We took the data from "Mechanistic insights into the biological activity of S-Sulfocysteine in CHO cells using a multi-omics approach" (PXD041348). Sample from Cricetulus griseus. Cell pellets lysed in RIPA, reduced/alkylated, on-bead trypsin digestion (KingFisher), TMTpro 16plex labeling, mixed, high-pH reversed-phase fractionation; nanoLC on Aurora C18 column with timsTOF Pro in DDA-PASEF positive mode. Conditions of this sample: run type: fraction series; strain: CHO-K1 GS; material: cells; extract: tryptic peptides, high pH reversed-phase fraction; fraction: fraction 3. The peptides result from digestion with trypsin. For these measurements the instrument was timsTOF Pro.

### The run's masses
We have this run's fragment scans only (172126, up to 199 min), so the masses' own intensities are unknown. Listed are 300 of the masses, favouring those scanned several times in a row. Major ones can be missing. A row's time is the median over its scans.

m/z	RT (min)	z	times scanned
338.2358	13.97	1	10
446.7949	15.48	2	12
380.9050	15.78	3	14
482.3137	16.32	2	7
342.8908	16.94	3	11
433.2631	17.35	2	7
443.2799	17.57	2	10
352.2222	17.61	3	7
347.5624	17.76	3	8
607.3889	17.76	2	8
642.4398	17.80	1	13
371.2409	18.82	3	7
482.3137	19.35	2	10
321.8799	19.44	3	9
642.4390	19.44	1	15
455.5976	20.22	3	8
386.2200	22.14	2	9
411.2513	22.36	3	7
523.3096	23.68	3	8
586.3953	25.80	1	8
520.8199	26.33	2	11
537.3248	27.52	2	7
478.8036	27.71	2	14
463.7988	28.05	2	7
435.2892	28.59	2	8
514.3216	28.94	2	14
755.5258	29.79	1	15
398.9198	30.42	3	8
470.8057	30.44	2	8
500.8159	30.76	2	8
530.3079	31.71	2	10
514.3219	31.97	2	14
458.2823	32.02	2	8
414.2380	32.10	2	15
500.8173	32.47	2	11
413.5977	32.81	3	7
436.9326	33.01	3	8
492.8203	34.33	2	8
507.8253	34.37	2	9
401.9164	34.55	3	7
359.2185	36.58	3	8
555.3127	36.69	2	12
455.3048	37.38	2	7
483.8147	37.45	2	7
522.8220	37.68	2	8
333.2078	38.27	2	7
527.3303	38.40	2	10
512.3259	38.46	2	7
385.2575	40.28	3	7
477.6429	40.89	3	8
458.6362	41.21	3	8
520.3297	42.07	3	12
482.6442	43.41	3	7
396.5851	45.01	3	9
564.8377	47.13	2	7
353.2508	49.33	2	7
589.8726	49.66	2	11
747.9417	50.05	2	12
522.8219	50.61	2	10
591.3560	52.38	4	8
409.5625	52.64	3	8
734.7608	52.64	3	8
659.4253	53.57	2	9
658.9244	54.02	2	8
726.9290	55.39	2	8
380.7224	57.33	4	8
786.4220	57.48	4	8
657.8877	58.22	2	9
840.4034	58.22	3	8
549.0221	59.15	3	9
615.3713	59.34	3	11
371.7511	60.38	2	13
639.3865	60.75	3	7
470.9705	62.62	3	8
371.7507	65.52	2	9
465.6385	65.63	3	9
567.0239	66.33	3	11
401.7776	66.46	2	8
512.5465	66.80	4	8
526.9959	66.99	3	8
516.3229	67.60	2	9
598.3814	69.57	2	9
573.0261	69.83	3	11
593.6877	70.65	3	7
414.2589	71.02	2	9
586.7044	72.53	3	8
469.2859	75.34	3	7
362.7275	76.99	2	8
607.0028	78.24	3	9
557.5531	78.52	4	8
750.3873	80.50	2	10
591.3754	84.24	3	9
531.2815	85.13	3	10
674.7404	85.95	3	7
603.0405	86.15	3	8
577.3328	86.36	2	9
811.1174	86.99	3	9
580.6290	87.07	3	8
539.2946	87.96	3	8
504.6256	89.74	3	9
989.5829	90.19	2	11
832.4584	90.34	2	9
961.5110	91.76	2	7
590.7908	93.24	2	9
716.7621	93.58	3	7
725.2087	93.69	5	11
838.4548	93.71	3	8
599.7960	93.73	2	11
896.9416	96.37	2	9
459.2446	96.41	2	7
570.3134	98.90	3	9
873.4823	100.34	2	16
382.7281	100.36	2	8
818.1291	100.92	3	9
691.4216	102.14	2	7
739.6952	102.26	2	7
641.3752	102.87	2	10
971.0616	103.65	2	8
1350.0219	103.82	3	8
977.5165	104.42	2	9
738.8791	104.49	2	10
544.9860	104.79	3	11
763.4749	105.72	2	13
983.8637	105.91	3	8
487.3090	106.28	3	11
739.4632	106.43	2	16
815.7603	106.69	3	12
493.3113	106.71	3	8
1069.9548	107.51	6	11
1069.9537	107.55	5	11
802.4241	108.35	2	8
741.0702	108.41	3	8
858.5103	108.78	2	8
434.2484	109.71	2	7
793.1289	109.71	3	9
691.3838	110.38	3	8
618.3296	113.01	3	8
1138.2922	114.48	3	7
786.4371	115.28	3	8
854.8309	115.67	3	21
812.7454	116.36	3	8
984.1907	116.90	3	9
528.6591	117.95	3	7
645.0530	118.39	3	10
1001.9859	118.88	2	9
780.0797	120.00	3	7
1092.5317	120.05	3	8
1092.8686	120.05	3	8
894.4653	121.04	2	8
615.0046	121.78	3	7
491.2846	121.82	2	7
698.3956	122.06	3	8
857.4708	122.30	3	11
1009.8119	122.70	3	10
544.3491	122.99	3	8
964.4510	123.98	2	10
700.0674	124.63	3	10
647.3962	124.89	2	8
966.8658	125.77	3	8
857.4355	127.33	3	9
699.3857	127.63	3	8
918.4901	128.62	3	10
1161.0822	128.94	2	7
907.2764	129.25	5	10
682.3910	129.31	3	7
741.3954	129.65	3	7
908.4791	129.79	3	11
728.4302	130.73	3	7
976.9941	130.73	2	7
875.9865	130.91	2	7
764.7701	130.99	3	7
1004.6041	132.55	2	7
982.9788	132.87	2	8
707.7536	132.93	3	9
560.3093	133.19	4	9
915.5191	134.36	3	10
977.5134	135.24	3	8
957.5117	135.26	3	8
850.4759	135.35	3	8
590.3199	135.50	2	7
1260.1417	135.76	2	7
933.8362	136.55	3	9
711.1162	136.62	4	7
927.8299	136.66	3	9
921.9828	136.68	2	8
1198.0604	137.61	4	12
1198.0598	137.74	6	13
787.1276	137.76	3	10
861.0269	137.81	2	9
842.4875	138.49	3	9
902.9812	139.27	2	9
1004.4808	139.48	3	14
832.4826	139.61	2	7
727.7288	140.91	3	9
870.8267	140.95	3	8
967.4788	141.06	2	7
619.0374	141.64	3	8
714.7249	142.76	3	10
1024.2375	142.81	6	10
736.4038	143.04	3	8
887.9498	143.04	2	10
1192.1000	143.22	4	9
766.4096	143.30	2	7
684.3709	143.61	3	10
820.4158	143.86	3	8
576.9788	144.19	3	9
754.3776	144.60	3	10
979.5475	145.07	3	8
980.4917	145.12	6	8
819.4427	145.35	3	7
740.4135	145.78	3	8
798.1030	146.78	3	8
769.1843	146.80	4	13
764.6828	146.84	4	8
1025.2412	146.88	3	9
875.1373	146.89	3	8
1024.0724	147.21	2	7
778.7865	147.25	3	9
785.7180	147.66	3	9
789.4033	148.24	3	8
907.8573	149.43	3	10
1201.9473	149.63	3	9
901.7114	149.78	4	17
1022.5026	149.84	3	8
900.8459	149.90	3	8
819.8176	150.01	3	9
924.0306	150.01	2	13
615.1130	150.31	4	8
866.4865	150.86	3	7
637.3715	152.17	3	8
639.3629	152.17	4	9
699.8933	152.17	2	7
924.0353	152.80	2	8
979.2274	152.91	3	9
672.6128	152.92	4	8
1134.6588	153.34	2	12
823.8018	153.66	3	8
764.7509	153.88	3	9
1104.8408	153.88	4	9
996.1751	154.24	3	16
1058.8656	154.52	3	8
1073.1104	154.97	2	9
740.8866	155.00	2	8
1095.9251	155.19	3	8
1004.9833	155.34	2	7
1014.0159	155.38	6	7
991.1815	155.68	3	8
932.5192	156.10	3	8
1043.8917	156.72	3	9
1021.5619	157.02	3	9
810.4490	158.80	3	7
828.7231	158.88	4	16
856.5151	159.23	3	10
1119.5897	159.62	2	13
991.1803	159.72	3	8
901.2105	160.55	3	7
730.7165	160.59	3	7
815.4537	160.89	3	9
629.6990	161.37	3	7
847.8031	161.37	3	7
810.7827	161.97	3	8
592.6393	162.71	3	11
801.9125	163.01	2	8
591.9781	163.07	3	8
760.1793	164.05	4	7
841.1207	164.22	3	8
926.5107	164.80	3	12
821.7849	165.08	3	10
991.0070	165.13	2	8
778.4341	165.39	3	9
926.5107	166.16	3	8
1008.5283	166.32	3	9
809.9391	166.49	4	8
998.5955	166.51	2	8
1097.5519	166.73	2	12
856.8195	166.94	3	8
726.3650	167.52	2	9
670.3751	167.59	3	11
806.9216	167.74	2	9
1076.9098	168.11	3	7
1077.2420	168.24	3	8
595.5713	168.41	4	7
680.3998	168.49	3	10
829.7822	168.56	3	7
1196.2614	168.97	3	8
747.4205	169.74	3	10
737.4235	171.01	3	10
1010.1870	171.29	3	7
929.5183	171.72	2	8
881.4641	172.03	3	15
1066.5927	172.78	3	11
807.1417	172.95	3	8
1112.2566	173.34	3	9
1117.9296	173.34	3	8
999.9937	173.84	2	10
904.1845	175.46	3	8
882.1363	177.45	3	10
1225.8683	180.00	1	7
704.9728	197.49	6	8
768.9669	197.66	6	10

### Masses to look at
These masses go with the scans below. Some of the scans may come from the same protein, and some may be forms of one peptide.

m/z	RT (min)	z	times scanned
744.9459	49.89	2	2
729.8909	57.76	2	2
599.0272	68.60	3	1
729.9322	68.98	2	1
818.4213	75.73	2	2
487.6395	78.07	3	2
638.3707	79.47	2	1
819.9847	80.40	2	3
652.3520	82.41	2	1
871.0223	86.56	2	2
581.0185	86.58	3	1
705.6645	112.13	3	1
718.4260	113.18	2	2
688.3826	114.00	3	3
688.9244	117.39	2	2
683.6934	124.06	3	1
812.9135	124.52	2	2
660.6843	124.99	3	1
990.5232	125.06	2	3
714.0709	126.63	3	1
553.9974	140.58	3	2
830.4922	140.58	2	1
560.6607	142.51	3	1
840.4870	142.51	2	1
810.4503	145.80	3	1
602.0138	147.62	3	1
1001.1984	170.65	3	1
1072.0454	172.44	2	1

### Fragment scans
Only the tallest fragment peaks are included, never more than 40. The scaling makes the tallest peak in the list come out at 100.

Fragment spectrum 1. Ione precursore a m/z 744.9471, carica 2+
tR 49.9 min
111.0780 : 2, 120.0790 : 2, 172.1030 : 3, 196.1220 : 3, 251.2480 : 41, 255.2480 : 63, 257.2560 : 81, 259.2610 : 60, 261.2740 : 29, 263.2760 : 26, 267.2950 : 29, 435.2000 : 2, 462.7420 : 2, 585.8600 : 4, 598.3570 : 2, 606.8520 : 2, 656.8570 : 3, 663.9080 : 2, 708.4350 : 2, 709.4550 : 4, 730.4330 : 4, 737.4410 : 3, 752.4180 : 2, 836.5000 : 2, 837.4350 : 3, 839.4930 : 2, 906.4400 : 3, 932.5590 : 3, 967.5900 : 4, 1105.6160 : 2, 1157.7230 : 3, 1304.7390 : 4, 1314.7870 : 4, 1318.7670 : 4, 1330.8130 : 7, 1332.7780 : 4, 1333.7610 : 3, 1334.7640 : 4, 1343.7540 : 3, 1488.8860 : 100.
Leading candidate: none found

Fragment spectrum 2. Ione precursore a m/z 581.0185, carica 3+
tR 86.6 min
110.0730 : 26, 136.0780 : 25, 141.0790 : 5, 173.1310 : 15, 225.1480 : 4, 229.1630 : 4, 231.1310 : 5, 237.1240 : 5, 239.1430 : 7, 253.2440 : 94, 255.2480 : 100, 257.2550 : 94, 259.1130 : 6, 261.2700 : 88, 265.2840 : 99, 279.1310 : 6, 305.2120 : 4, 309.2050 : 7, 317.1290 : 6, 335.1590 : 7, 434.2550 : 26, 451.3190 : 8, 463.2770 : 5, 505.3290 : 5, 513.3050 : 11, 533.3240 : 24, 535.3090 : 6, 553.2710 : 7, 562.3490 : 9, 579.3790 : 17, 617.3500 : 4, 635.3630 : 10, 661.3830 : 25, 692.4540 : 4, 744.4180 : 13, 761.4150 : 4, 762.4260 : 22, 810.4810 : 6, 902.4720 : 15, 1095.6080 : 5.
Leading candidate: [TMTpro]-EVQTVTSIQK[TMTpro] (confidence 99%)
Fragment ions:
b1+	434.2550
b3+	661.3830
b2+	533.3240
b4+	762.4260
y2+	579.3790
b4-H2O+	744.4180
y2-NH3+	562.3490
y1+	451.3190
a2+	505.3290
tag ion	305.2120
y3+	692.4540

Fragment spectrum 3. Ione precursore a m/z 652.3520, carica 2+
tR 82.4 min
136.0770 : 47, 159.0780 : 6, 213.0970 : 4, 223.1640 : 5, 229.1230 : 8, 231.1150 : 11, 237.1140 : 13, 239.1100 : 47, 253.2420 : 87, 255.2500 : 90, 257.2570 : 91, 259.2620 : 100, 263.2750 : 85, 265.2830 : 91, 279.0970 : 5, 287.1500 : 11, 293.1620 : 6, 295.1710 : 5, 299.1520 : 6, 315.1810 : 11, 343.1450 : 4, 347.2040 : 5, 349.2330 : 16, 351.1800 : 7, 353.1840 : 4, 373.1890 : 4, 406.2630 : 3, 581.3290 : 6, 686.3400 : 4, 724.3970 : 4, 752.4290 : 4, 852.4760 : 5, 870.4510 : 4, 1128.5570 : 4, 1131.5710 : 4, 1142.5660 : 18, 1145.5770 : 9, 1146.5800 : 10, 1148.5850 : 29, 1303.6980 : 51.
Leading candidate: [TMTpro]-EFLGTYNR (confidence 90%)
Fragment ions:
parent+	1303.6980
imm(Y)	136.0770
b2+	581.3290
b5+	852.4760
y7+	870.4510
y6-H2O++	353.1840
a1+	406.2630

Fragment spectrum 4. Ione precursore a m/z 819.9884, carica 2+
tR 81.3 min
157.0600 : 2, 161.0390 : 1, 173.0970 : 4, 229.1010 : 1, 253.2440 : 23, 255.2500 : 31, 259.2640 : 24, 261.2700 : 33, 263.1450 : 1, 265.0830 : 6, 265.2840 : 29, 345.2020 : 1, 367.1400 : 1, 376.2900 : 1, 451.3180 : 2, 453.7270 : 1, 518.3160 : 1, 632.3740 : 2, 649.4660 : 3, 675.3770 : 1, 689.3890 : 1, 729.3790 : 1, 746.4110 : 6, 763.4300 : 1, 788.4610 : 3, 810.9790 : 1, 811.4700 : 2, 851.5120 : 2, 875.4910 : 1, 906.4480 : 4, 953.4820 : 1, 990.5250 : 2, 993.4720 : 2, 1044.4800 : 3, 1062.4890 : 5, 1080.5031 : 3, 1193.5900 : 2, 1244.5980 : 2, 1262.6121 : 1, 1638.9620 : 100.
Leading candidate: [TMTpro]-GGQQISDVVK[TMTpro] (confidence 90%)
Fragment ions:
parent+	1638.9620
b5+	788.4610
y3+	649.4660
y1+	451.3180
b7+	990.5250
parent-NH3++	811.4700
y5+	851.5120
b4+	675.3770
b6+	875.4910
parent-H2O++	810.9790

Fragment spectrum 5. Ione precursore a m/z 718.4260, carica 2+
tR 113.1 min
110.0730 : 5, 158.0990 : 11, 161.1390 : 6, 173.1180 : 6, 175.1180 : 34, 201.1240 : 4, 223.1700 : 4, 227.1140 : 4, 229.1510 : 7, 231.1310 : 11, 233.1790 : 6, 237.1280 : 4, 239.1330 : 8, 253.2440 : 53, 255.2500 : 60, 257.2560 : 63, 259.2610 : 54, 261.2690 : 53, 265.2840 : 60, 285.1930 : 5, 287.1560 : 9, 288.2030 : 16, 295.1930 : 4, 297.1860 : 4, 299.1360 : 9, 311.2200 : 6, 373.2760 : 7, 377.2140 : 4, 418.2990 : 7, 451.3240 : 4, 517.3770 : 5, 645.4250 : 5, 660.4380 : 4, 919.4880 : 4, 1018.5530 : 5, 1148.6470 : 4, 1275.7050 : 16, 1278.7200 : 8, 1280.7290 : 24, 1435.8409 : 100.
Leading candidate: [TMTpro]-LVQSTLSDLR (confidence 90%)
Fragment ions:
parent+	1435.8409
y1+	175.1180
y2+	288.2030
b1+	418.2990
y9+	1018.5530
b3+	645.4250
y8+	919.4880
b8+	1148.6470

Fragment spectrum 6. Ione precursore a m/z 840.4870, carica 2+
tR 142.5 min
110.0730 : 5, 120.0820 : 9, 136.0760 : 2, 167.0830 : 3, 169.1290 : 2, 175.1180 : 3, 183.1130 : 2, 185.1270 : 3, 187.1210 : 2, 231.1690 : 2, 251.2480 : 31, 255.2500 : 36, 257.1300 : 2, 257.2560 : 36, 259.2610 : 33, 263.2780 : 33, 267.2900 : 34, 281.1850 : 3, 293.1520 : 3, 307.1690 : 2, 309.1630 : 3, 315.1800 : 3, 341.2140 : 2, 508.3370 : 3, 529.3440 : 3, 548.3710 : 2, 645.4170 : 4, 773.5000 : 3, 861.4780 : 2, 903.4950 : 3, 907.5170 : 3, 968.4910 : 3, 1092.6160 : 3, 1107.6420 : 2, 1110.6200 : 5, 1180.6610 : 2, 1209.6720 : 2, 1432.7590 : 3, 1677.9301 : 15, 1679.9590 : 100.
Leading candidate: [TMTpro]-FTIEQIDLLQR (confidence 60%); another sequence or form (confidence 40%)
Fragment ions:
parent+	1679.9590
imm(F)	120.0820
y9-NH3+	1110.6200
y4+	529.3440
y1+	175.1180

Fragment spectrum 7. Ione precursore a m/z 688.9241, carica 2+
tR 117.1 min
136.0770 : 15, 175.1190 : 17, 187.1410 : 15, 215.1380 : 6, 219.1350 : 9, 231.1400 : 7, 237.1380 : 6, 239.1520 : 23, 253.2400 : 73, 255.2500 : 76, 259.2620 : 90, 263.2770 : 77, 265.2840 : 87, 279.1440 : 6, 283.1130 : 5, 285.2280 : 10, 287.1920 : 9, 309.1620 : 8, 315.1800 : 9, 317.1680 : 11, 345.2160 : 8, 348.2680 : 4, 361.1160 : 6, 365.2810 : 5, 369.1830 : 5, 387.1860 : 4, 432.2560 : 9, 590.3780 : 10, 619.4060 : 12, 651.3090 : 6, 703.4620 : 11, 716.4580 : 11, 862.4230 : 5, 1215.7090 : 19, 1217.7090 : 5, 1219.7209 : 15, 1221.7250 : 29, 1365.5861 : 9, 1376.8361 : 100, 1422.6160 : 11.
Leading candidate: [TMTpro]-ATLLLESGIR (confidence 90%)
Fragment ions:
parent+	1376.8361
y1+	175.1190
b4+	703.4620
b3+	590.3780
y4+	432.2560

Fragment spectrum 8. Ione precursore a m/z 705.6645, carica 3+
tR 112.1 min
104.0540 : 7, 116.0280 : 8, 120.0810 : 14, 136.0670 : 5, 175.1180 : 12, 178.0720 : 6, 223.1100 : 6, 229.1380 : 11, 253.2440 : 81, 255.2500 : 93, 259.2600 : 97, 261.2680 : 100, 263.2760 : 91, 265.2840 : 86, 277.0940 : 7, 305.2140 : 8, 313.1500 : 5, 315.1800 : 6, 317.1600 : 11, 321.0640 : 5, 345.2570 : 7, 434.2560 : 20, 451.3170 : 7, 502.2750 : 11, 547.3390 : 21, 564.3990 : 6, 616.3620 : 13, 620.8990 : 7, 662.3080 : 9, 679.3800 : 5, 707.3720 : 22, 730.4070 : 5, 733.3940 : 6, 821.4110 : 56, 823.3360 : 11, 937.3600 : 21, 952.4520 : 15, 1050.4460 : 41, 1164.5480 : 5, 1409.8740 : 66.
Leading candidate: [TMTpro]-ELC[Carbamidomethyl]NMILDC[Carbamidomethyl]C[Carbamidomethyl]AQQR (confidence 99%)
Fragment ions:
b4+	821.4110
y8+	1050.4460
b3+	707.3720
y7+	937.3600
b2+	547.3390
b1+	434.2560
b5+	952.4520
y1+	175.1180
y4+	502.2750
y5+	662.3080
tag ion	305.2140
imm(M)	104.0540
a3+	679.3800

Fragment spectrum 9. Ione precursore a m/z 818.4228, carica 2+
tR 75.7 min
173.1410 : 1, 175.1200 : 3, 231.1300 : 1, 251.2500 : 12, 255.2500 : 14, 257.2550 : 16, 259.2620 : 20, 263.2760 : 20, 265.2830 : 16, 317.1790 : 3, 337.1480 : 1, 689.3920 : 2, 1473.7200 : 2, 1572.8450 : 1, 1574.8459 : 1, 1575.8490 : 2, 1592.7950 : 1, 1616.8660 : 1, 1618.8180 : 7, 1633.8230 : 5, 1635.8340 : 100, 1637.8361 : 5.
Leading candidate: [TMTpro]-QQQGGMINWNR (confidence 60%); another sequence or form (confidence 40%)
Fragment ions:
parent+	1635.8340
y1+	175.1200
b3+	689.3920

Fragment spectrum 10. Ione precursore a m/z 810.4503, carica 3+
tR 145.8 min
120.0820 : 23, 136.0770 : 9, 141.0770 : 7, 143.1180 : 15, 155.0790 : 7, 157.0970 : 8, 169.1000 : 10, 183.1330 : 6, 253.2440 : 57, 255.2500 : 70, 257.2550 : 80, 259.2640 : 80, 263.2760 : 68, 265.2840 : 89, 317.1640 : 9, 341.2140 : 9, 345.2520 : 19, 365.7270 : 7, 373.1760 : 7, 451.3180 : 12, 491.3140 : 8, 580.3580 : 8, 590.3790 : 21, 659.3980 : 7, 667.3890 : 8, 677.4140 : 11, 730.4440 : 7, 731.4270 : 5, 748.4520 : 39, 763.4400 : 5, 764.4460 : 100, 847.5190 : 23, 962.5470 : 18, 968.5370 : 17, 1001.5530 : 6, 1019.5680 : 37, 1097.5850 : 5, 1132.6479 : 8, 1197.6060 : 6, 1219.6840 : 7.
Leading candidate: [TMTpro]-SVVSAVDGISLEGFPSEK[TMTpro] (confidence 99%)
Fragment ions:
y4+	764.4460
b5+	748.4520
b8+	1019.5680
b6+	847.5190
imm(F)	120.0820
b3+	590.3790
b7+	962.5470
y6+	968.5370
y1+	451.3180
b4+	677.4140
y3+	667.3890
b2+	491.3140
b9+	1132.6479
y2+	580.3580
b4-H2O+	659.3980
b10+	1219.6840
b5-H2O+	730.4440
b8-H2O+	1001.5530
y7+	1097.5850

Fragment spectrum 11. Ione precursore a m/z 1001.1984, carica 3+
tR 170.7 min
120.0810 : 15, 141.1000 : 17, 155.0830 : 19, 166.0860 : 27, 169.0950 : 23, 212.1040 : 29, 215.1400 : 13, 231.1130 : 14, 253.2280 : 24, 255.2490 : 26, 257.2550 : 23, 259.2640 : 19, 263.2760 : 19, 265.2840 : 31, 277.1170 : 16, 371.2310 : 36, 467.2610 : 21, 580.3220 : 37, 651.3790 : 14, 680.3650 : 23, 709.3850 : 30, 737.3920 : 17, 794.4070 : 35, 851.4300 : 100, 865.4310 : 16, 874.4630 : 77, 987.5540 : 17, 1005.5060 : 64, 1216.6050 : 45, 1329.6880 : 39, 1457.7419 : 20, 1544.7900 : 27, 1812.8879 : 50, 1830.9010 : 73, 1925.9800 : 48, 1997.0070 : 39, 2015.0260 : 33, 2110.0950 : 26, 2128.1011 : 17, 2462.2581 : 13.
Leading candidate: [TMTpro]-GGGGFGGGPGPGGLQSGQTIALPAQGLIEF (confidence 90%)
Fragment ions:
b8+	851.4300
y8+	874.4630
b19+	1830.9010
b10+	1005.5060
b19-H2O+	1812.8879
b20-H2O+	1925.9800
b13+	1216.6050
b21-H2O+	1997.0070
b14+	1329.6880
b7+	794.4070
b21+	2015.0260
int. GGP	212.1040
b16+	1544.7900
y1+	166.0860
b22-H2O+	2110.0950
int. PA	169.0950
b5+	680.3650
int. PAQGL	467.2610
b15+	1457.7419
int. GP	155.0830
y9+	987.5540
b22+	2128.1011
b6+	737.3920
y2-H2O+	277.1170
imm(F)	120.0810
int. TI	215.1400

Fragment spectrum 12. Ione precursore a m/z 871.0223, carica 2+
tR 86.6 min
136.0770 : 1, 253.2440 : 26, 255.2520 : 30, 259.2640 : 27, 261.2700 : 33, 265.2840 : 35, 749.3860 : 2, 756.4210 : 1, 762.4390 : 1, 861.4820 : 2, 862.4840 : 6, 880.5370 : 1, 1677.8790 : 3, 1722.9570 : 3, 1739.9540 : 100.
Leading candidate: [TMTpro]-EVQTVTSIQK[TMTpro] (confidence 60%); another sequence or form (confidence 40%)
Fragment ions:
y5+	880.5370
b4+	762.4390

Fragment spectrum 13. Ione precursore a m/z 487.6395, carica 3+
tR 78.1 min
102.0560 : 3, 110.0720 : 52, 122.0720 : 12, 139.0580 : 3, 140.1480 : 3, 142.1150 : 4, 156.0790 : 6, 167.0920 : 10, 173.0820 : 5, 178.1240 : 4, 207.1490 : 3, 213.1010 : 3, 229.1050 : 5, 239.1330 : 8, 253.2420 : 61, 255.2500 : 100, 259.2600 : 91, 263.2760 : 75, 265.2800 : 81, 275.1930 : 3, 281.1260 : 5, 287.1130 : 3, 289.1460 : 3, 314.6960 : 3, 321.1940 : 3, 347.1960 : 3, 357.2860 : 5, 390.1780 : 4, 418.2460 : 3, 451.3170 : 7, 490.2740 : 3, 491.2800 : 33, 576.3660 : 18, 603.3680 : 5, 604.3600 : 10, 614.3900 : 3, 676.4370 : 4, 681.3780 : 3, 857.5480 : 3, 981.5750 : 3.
Leading candidate: [TMTpro]-EGLVLGHK[TMTpro] (confidence 85%); another sequence or form (confidence 15%)
Fragment ions:
imm(H)	110.0720
b2+	491.2800
a3+	576.3660
b3+	604.3600
y1+	451.3170
y3-NH3++	314.6960
imm(E)	102.0560
y5+	857.5480

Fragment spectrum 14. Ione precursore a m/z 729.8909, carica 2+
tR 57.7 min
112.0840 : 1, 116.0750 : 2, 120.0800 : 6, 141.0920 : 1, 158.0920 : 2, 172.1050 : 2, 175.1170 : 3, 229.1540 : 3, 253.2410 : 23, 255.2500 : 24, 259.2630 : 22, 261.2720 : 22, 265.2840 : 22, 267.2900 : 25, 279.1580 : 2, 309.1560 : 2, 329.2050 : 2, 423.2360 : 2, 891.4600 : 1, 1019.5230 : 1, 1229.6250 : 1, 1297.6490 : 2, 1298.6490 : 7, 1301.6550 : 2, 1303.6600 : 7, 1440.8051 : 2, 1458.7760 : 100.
Leading candidate: [TMTpro]-GGGGPGGFQPAPR (confidence 90%)
Fragment ions:
parent+	1458.7760
imm(F)	120.0800
y1+	175.1170
y1-NH3+	158.0920
y4-NH3+	423.2360
b9+	1019.5230
b8+	891.4600

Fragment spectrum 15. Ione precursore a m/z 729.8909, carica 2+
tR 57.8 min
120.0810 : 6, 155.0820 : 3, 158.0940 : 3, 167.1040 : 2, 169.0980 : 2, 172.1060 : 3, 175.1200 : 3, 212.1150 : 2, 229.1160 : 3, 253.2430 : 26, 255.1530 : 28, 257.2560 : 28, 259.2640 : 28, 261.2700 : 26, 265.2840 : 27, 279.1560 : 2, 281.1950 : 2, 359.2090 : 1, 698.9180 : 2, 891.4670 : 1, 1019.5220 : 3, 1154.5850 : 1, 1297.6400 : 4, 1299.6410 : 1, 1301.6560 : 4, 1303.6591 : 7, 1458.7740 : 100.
The same precursor as scan 14 and at about the same time. Recurring here: scan 14's b8+, b9+ and y1+.
Leading candidate: [TMTpro]-GGGGPGGFQPAPR (confidence 90%)
Fragment ions:
parent+	1458.7740
imm(F)	120.0810
y1+	175.1200
y1-NH3+	158.0940
b9+	1019.5220
b8+	891.4670

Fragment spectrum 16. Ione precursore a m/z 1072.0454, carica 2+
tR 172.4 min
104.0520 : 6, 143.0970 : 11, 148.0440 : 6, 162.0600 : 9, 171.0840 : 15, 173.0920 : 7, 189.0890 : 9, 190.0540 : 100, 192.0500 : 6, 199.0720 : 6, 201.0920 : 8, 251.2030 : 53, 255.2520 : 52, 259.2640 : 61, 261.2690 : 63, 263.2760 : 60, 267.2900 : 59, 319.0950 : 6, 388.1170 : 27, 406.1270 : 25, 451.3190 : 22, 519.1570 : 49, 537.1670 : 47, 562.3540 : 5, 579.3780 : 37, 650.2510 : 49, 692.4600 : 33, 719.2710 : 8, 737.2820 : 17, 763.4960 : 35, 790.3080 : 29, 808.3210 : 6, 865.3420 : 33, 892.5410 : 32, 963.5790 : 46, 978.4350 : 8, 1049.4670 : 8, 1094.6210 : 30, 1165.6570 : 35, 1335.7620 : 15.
Leading candidate: [Acetyl]-M[Oxidation]ESMLSAGIAMAEALQK[TMTpro] (confidence 99%)
Fragment ions:
b1+	190.0540
b4-H2O+	519.1570
b5+	650.2510
b4+	537.1670
y6+	963.5790
y2+	579.3780
y8+	1165.6570
y4+	763.4960
b8+	865.3420
y3+	692.4600
y5+	892.5410
y7+	1094.6210
b7-H2O+	790.3080
b3-H2O+	388.1170
b3+	406.1270
y1+	451.3190
b6+	737.2820
y10+	1335.7620
a1+	162.0600
b9+	978.4350
b10+	1049.4670
b6-H2O+	719.2710
b7+	808.3210
imm(M)	104.0520
b2+	319.0950
y2-NH3+	562.3540

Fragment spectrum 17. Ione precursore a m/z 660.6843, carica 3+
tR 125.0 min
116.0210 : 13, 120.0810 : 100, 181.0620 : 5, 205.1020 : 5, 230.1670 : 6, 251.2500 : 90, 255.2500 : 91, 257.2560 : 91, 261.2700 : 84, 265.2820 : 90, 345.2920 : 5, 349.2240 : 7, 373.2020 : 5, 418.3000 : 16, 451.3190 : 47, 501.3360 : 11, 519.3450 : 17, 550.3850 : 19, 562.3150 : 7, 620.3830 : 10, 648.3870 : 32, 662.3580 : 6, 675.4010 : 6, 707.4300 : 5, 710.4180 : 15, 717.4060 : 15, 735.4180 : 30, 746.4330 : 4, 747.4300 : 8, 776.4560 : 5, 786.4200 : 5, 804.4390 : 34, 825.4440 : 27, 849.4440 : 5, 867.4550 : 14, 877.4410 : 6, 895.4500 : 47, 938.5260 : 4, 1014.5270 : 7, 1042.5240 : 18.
Leading candidate: [TMTpro]-LTESC[Carbamidomethyl]FLDC[Carbamidomethyl]VK[TMTpro] (confidence 99%)
Fragment ions:
imm(F)	120.0810
b5+	895.4500
y1+	451.3190
b3+	648.3870
b4+	735.4180
y4+	825.4440
y2+	550.3850
b6+	1042.5240
b2+	519.3450
b1+	418.3000
b4-H2O+	717.4060
y3+	710.4180
a5+	867.4550
b2-H2O+	501.3360
a6+	1014.5270
b5-H2O+	877.4410
y5+	938.5260

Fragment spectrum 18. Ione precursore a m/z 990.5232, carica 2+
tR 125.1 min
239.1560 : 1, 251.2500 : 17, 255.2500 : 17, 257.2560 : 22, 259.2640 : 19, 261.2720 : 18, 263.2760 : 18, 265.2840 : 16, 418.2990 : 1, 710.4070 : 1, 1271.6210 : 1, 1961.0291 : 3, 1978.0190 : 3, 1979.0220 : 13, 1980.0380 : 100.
Leading candidate: [TMTpro]-LTESC[Carbamidomethyl]FLDC[Carbamidomethyl]VK[TMTpro] (confidence 60%); another sequence or form (confidence 40%)
Fragment ions:
parent+	1980.0380
y3+	710.4070
b1+	418.2990

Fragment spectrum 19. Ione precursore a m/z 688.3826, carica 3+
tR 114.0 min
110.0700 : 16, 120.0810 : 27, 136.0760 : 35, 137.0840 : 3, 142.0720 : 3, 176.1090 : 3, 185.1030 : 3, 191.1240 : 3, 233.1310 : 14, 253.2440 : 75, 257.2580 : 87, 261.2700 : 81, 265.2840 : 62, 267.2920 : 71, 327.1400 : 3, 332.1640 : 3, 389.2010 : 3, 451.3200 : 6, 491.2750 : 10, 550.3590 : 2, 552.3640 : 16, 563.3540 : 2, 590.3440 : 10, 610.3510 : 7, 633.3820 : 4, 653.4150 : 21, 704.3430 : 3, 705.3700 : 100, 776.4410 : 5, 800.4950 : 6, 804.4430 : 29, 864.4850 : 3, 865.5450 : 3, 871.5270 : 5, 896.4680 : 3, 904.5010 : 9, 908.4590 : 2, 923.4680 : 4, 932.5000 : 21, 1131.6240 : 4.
Leading candidate: [TMTpro]-ADVDVQPYAFTTK[TMTpro] (confidence 99%)
Fragment ions:
b4+	705.3700
imm(Y)	136.0760
b5+	804.4430
imm(F)	120.0810
y3+	653.4150
b6+	932.5000
y2+	552.3640
b3+	590.3440
b2+	491.2750
a6+	904.5010
y1+	451.3200
y4+	800.4950
y5+	871.5270
y7+	1131.6240

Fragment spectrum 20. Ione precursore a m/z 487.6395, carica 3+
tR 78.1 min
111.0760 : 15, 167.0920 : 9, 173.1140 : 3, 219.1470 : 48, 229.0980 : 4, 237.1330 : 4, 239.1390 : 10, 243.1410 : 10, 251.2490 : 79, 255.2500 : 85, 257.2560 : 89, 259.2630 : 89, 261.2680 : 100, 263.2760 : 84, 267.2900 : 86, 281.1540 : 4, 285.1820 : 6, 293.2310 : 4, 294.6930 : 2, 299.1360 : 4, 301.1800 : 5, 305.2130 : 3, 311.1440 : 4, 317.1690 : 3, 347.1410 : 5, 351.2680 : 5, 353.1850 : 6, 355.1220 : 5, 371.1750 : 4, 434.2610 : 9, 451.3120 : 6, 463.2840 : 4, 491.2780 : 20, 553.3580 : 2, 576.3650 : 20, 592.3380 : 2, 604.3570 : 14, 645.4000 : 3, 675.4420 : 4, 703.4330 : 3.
Same precursor as scan 13 and at about the same time. Recurring here: scan 13's b2+, b3+ and y1+.
Leading candidate: [TMTpro]-EGLVLGHK[TMTpro] (confidence 90%)
Fragment ions:
b2+	491.2780
a3+	576.3650
b3+	604.3570
b1+	434.2610
y1+	451.3120
a2+	463.2840
tag ion	305.2130
y3+	645.4000
b4+	703.4330
y2++	294.6930

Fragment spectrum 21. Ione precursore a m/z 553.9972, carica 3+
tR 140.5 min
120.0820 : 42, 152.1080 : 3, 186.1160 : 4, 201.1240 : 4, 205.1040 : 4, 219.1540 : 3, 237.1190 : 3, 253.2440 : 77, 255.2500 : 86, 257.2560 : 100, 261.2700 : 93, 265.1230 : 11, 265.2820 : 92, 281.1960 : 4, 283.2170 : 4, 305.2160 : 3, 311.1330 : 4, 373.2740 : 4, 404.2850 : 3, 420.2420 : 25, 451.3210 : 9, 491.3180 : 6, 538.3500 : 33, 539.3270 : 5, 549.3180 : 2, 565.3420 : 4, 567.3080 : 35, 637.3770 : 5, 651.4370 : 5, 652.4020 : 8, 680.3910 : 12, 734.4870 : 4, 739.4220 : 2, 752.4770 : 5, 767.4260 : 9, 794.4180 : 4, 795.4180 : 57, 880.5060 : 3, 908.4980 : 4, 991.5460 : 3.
Leading candidate: [TMTpro]-DFIDLTLSK[TMTpro] (confidence 99%)
Fragment ions:
b4+	795.4180
imm(F)	120.0820
b2+	567.3080
y2+	538.3500
b1+	420.2420
b3+	680.3910
y1+	451.3210
a4+	767.4260
a3+	652.4020
y3+	651.4370
y4+	752.4770
y4-H2O+	734.4870
b5+	908.4980
b6-H2O+	991.5460
tag ion	305.2160
a5+	880.5060

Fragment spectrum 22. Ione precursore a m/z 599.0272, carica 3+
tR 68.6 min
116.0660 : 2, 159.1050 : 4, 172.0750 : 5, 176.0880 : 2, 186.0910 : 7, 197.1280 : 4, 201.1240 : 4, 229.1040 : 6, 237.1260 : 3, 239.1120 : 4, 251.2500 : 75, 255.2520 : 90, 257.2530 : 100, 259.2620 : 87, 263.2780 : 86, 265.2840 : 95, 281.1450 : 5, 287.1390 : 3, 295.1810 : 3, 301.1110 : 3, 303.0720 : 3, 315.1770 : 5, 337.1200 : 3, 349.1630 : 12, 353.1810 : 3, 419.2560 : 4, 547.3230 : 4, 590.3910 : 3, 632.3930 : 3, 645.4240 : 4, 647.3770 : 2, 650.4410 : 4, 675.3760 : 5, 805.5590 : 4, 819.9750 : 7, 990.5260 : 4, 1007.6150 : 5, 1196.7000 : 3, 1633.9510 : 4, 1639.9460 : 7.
Against scan 4, this peptide measures about 156.10 Da heavier. Shared peaks include that scan's b4+ and b7+. Moved by the same mass: scan 4's y3+ to 805.5590 (y4+ here), y5+ to 1007.6150 (y6+ here).
Leading candidate: [TMTpro]-GGQQISDVVK[TMTpro]R (confidence 90%)
Fragment ions:
y6+	1007.6150
b4+	675.3760
b3+	547.3230
b7+	990.5260
y4+	805.5590
b2+	419.2560
y2-NH3+	590.3910
a4+	647.3770

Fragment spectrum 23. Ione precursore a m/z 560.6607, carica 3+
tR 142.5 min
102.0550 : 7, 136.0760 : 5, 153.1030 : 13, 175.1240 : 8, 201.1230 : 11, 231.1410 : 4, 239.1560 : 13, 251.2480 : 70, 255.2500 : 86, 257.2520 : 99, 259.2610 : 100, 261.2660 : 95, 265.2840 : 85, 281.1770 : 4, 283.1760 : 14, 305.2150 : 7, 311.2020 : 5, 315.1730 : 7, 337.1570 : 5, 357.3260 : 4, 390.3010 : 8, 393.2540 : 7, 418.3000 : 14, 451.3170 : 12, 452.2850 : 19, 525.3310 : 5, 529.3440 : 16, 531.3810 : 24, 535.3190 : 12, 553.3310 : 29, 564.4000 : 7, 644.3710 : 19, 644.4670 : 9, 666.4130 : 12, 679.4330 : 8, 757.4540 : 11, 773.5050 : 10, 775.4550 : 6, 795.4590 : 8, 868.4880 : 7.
Leading candidate: [TMTpro]-FTIEQIDLLQR (confidence 99%)
Fragment ions:
b2+	553.3310
y5+	644.3710
b1+	452.2850
y4+	529.3440
b2-H2O+	535.3190
b3+	666.4130
y6+	757.4540
b4+	795.4590
imm(E)	102.0550
tag ion	305.2150
y7-NH3+	868.4880
a2+	525.3310

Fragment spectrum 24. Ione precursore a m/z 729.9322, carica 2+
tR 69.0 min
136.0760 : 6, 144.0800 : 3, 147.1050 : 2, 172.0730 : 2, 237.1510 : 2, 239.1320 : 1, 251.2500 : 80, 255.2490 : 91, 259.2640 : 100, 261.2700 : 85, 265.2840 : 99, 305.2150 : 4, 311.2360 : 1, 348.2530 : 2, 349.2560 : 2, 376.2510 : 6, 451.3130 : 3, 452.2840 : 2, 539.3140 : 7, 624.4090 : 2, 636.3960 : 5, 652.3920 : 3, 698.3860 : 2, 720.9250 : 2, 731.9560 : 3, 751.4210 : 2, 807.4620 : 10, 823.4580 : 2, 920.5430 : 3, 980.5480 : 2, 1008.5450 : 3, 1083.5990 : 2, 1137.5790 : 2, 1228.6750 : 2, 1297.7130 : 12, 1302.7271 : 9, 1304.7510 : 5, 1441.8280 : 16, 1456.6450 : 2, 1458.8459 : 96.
Leading candidate: [TMTpro]-AYLGNGQK[TMTpro] (confidence 90%)
Fragment ions:
parent+	1458.8459
y5+	807.4620
b2+	539.3140
b1+	376.2510
imm(Y)	136.0760
y3+	636.3960
tag ion	305.2150
y6+	920.5430
b3+	652.3920
y1+	451.3130
b7+	1008.5450
y7+	1083.5990
b5+	823.4580
a3+	624.4090
parent-H2O++	720.9250
a7+	980.5480
a1+	348.2530

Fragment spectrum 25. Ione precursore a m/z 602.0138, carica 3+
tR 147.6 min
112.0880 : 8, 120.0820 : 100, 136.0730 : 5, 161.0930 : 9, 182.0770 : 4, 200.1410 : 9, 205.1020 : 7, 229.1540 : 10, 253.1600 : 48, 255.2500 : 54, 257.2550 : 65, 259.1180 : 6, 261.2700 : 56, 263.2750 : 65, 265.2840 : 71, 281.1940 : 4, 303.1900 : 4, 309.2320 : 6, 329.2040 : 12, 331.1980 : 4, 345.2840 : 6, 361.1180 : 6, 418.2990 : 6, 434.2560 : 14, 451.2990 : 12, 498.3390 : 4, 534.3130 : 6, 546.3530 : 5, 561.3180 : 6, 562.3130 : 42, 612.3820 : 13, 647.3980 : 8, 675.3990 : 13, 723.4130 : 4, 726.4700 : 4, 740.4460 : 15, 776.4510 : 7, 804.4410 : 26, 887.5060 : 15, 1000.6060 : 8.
Leading candidate: [TMTpro]-EQLELFQNIRPL (confidence 99%)
Fragment ions:
imm(F)	120.0820
b2+	562.3130
b4+	804.4410
y7+	887.5060
y6+	740.4460
b1+	434.2560
b3+	675.3990
y5+	612.3820
y2+	229.1540
imm(R-NH3)	112.0880
a3+	647.3980
a4+	776.4510
y4+	498.3390
y6-NH3+	723.4130

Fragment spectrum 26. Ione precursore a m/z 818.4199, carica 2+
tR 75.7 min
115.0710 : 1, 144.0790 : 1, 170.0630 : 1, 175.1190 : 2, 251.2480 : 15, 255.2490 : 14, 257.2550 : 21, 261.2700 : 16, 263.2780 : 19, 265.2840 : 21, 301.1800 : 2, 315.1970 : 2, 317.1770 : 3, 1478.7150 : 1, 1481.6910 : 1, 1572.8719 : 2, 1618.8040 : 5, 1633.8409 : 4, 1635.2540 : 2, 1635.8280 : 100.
Leading candidate: [TMTpro]-QQQGGMINWNR (confidence 60%); another sequence or form (confidence 40%)
Fragment ions:
parent+	1635.8280
y1+	175.1190

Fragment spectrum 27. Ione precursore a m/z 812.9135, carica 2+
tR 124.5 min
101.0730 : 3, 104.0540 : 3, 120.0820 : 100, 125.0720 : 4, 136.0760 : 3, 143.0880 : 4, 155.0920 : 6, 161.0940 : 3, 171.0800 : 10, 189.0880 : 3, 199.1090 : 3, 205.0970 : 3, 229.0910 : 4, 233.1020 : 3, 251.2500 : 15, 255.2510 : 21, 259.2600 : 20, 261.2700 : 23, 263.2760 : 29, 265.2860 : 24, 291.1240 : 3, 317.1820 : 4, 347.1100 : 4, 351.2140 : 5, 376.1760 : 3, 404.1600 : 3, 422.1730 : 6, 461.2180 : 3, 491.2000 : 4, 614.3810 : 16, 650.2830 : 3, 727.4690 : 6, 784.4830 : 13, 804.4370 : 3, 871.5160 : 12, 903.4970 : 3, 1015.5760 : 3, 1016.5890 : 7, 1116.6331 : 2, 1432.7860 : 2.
Leading candidate: [Acetyl]-MFTSTGSSGLYK[TMTpro] (confidence 99%)
Fragment ions:
imm(F)	120.0820
y2+	614.3810
y4+	784.4830
y5+	871.5160
y3+	727.4690
b3+	422.1730
b4-H2O+	491.2000
y7+	1015.5760
imm(Y)	136.0760
int. TS	189.0880
b3-H2O+	404.1600
imm(M)	104.0540
y8+	1116.6331

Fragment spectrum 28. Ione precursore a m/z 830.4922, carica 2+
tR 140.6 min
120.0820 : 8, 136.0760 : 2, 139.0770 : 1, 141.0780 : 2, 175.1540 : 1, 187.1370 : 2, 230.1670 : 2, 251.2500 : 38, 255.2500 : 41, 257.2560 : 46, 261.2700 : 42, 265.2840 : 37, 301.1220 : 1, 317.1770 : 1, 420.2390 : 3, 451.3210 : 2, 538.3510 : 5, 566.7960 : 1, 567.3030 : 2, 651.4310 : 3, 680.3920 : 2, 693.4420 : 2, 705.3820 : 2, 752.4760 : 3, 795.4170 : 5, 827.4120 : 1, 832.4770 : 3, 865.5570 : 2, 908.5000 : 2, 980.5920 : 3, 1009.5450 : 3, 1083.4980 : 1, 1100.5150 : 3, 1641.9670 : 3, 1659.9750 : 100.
Same neutral mass as scan 21, in a different charge state and at about the same time. Shared peaks include scan 21's b2+, b3+, b4+, b5+, y1+, y2+, y3+ and y4+.
Leading candidate: [TMTpro]-DFIDLTLSK[TMTpro] (confidence 90%)
Fragment ions:
parent+	1659.9750
imm(F)	120.0820
y2+	538.3510
b4+	795.4170
y6+	980.5920
b6+	1009.5450
y3+	651.4310
b1+	420.2390
y4+	752.4760
y1+	451.3210
b2+	567.3030
y5+	865.5570
b5+	908.5000
b3+	680.3920

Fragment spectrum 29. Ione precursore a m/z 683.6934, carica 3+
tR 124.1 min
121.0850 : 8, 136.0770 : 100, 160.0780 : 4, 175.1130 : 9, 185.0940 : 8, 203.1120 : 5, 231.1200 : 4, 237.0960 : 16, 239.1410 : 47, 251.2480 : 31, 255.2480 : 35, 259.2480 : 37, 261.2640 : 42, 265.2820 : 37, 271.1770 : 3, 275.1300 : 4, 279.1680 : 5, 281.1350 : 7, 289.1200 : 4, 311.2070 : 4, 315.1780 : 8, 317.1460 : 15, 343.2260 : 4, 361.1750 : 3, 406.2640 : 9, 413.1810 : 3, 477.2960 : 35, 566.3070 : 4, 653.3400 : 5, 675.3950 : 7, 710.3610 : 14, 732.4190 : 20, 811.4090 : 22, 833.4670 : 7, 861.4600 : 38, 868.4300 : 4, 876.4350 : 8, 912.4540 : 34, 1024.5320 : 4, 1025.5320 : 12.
Leading candidate: [TMTpro]-TAPTGEYLTTGSFMIR (confidence 99%)
Fragment ions:
imm(Y)	136.0770
b6+	861.4600
b2+	477.2960
y8+	912.4540
y7+	811.4090
b5+	732.4190
y6+	710.3610
y9+	1025.5320
b1+	406.2640
a6+	833.4670
b4+	675.3950
y5+	653.3400
b7+	1024.5320
y4+	566.3070
y2-NH3+	271.1770

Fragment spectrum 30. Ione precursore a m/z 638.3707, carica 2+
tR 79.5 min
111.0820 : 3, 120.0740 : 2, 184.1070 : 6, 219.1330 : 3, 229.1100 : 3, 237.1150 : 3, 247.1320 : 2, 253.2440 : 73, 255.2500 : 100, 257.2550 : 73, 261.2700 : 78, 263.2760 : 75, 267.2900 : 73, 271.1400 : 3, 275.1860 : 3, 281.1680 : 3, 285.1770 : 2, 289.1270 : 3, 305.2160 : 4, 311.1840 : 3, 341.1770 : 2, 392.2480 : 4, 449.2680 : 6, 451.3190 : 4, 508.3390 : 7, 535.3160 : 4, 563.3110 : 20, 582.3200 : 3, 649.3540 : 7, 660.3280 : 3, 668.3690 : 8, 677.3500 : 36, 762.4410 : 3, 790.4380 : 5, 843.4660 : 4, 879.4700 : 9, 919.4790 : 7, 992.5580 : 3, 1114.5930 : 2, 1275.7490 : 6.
Leading candidate: no peptide assigned

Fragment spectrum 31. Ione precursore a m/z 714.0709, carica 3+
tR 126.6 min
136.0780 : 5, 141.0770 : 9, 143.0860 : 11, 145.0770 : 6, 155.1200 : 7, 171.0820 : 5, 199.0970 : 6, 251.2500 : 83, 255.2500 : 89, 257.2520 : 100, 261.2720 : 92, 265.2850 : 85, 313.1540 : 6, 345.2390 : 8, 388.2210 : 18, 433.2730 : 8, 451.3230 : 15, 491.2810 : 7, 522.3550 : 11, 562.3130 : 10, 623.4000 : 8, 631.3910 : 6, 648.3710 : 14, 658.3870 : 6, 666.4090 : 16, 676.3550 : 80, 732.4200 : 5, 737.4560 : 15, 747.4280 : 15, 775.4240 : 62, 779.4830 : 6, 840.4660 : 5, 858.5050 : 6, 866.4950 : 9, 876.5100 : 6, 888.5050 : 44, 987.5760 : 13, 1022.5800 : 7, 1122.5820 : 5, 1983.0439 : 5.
Leading candidate: [TMTpro]-DAANVLVMGVENTAK[TMTpro] (confidence 99%)
Fragment ions:
b4+	676.3550
b5+	775.4240
b6+	888.5050
a5+	747.4280
y4+	737.4560
y1+	451.3230
b7+	987.5760
y2+	522.3550
b3+	562.3130
y5+	866.4950
y3+	623.4000
b2+	491.2810
y7+	1022.5800

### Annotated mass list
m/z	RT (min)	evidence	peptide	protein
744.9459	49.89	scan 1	unknown	-
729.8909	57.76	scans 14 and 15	[TMTpro]-GGGGPGGFQPAPR	Purine rich element binding protein B (A0A8C2L9N9)
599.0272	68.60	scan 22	[TMTpro]-GGQQISDVVK[TMTpro]R	Ribosome quality control complex subunit NEMF (A0A8C2MHG6)
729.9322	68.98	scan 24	[TMTpro]-AYLGNGQK[TMTpro]	G6pc3
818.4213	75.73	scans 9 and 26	[TMTpro]-QQQGGMINWNR (uncertain)	Ubac2, if the peptide is right
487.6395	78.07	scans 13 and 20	[TMTpro]-EGLVLGHK[TMTpro]	Zfyve16
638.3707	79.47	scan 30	unknown	-
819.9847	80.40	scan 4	[TMTpro]-GGQQISDVVK[TMTpro]	Ribosome quality control complex subunit NEMF (A0A8C2MHG6)
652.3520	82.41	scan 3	[TMTpro]-EFLGTYNR	Timm9
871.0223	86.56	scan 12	[TMTpro]-EVQTVTSIQK[TMTpro] (uncertain)	Ribosome quality control complex subunit NEMF (A0A8C2MHG6), if the peptide is right
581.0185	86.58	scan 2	[TMTpro]-EVQTVTSIQK[TMTpro]	Ribosome quality control complex subunit NEMF (A0A8C2MHG6)
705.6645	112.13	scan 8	[TMTpro]-ELC[Carbamidomethyl]NMILDC[Carbamidomethyl]C[Carbamidomethyl]AQQR	Cwc22
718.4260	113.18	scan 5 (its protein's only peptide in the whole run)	[TMTpro]-LVQSTLSDLR	Srxn1 (rests on one peptide)
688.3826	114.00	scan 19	[TMTpro]-ADVDVQPYAFTTK[TMTpro]	Gtpbp4
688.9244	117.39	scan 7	[TMTpro]-ATLLLESGIR	Ribosome quality control complex subunit NEMF (A0A8C2MHG6)
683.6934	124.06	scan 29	[TMTpro]-TAPTGEYLTTGSFMIR	Ribosome quality control complex subunit NEMF (A0A8C2MHG6)
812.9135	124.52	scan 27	[Acetyl]-MFTSTGSSGLYK[TMTpro]	Ubac2
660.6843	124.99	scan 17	[TMTpro]-LTESC[Carbamidomethyl]FLDC[Carbamidomethyl]VK[TMTpro]	Timm9
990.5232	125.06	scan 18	[TMTpro]-LTESC[Carbamidomethyl]FLDC[Carbamidomethyl]VK[TMTpro] (uncertain)	Timm9, if the peptide is right
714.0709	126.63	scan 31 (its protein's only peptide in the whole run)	[TMTpro]-DAANVLVMGVENTAK[TMTpro]	Rmnd1 (rests on one peptide)
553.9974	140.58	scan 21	[TMTpro]-DFIDLTLSK[TMTpro]	Gtpbp4
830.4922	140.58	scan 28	[TMTpro]-DFIDLTLSK[TMTpro]	Gtpbp4
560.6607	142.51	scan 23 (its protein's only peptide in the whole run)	[TMTpro]-FTIEQIDLLQR	Hmbox1 (rests on one peptide)
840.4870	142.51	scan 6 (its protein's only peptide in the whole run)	[TMTpro]-FTIEQIDLLQR (uncertain)	Hmbox1, if the peptide is right (rests on one peptide)
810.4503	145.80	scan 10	[TMTpro]-SVVSAVDGISLEGFPSEK[TMTpro]	Zfyve16
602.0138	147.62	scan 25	[TMTpro]-EQLELFQNIRPL	Gtpbp4
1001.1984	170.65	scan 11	[TMTpro]-GGGGFGGGPGPGGLQSGQTIALPAQGLIEF	Purine rich element binding protein B (A0A8C2L9N9)
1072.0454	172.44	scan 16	[Acetyl]-M[Oxidation]ESMLSAGIAMAEALQK[TMTpro]	G6pc3

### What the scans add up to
- Scans 2, 4, 7, 22 and 29: 5 peptides of Ribosome quality control complex subunit NEMF (LOC100771080, A0A8C2MHG6). These scans cover residues 48-57, 509-518, 621-636 and 928-938 of its 1073 residues. Scan 12 may belong here too.
- Scans 3 and 17: 2 peptides of Mitochondrial import inner membrane translocase subunit (Timm9, G3IMX4). These scans cover residues 16-34 of its 89 residues. Scan 18 may belong here too.
- Scans 10, 13 and 20: 2 peptides of Zinc finger FYVE domain-containing protein (Zfyve16, G3HXA8). These scans cover residues 724-731 and 1379-1396 of its 1523 residues.
- Scans 11, 14 and 15: 2 peptides of Purine rich element binding protein B (A0A8C2L9N9). These scans cover residues 11-23 and 156-185 of its 315 residues.
- Scans 16 and 24: 2 peptides of Glucose-6-phosphatase (G6pc3, G3HLJ2). These scans cover residues 1-17 and 276-283 of its 346 residues.
- Scans 19, 21, 25 and 28: 3 peptides of Nucleolar GTP-binding protein 1 (Gtpbp4, G3GR93). These scans cover residues 17-25, 191-203 and 267-278 of its 634 residues.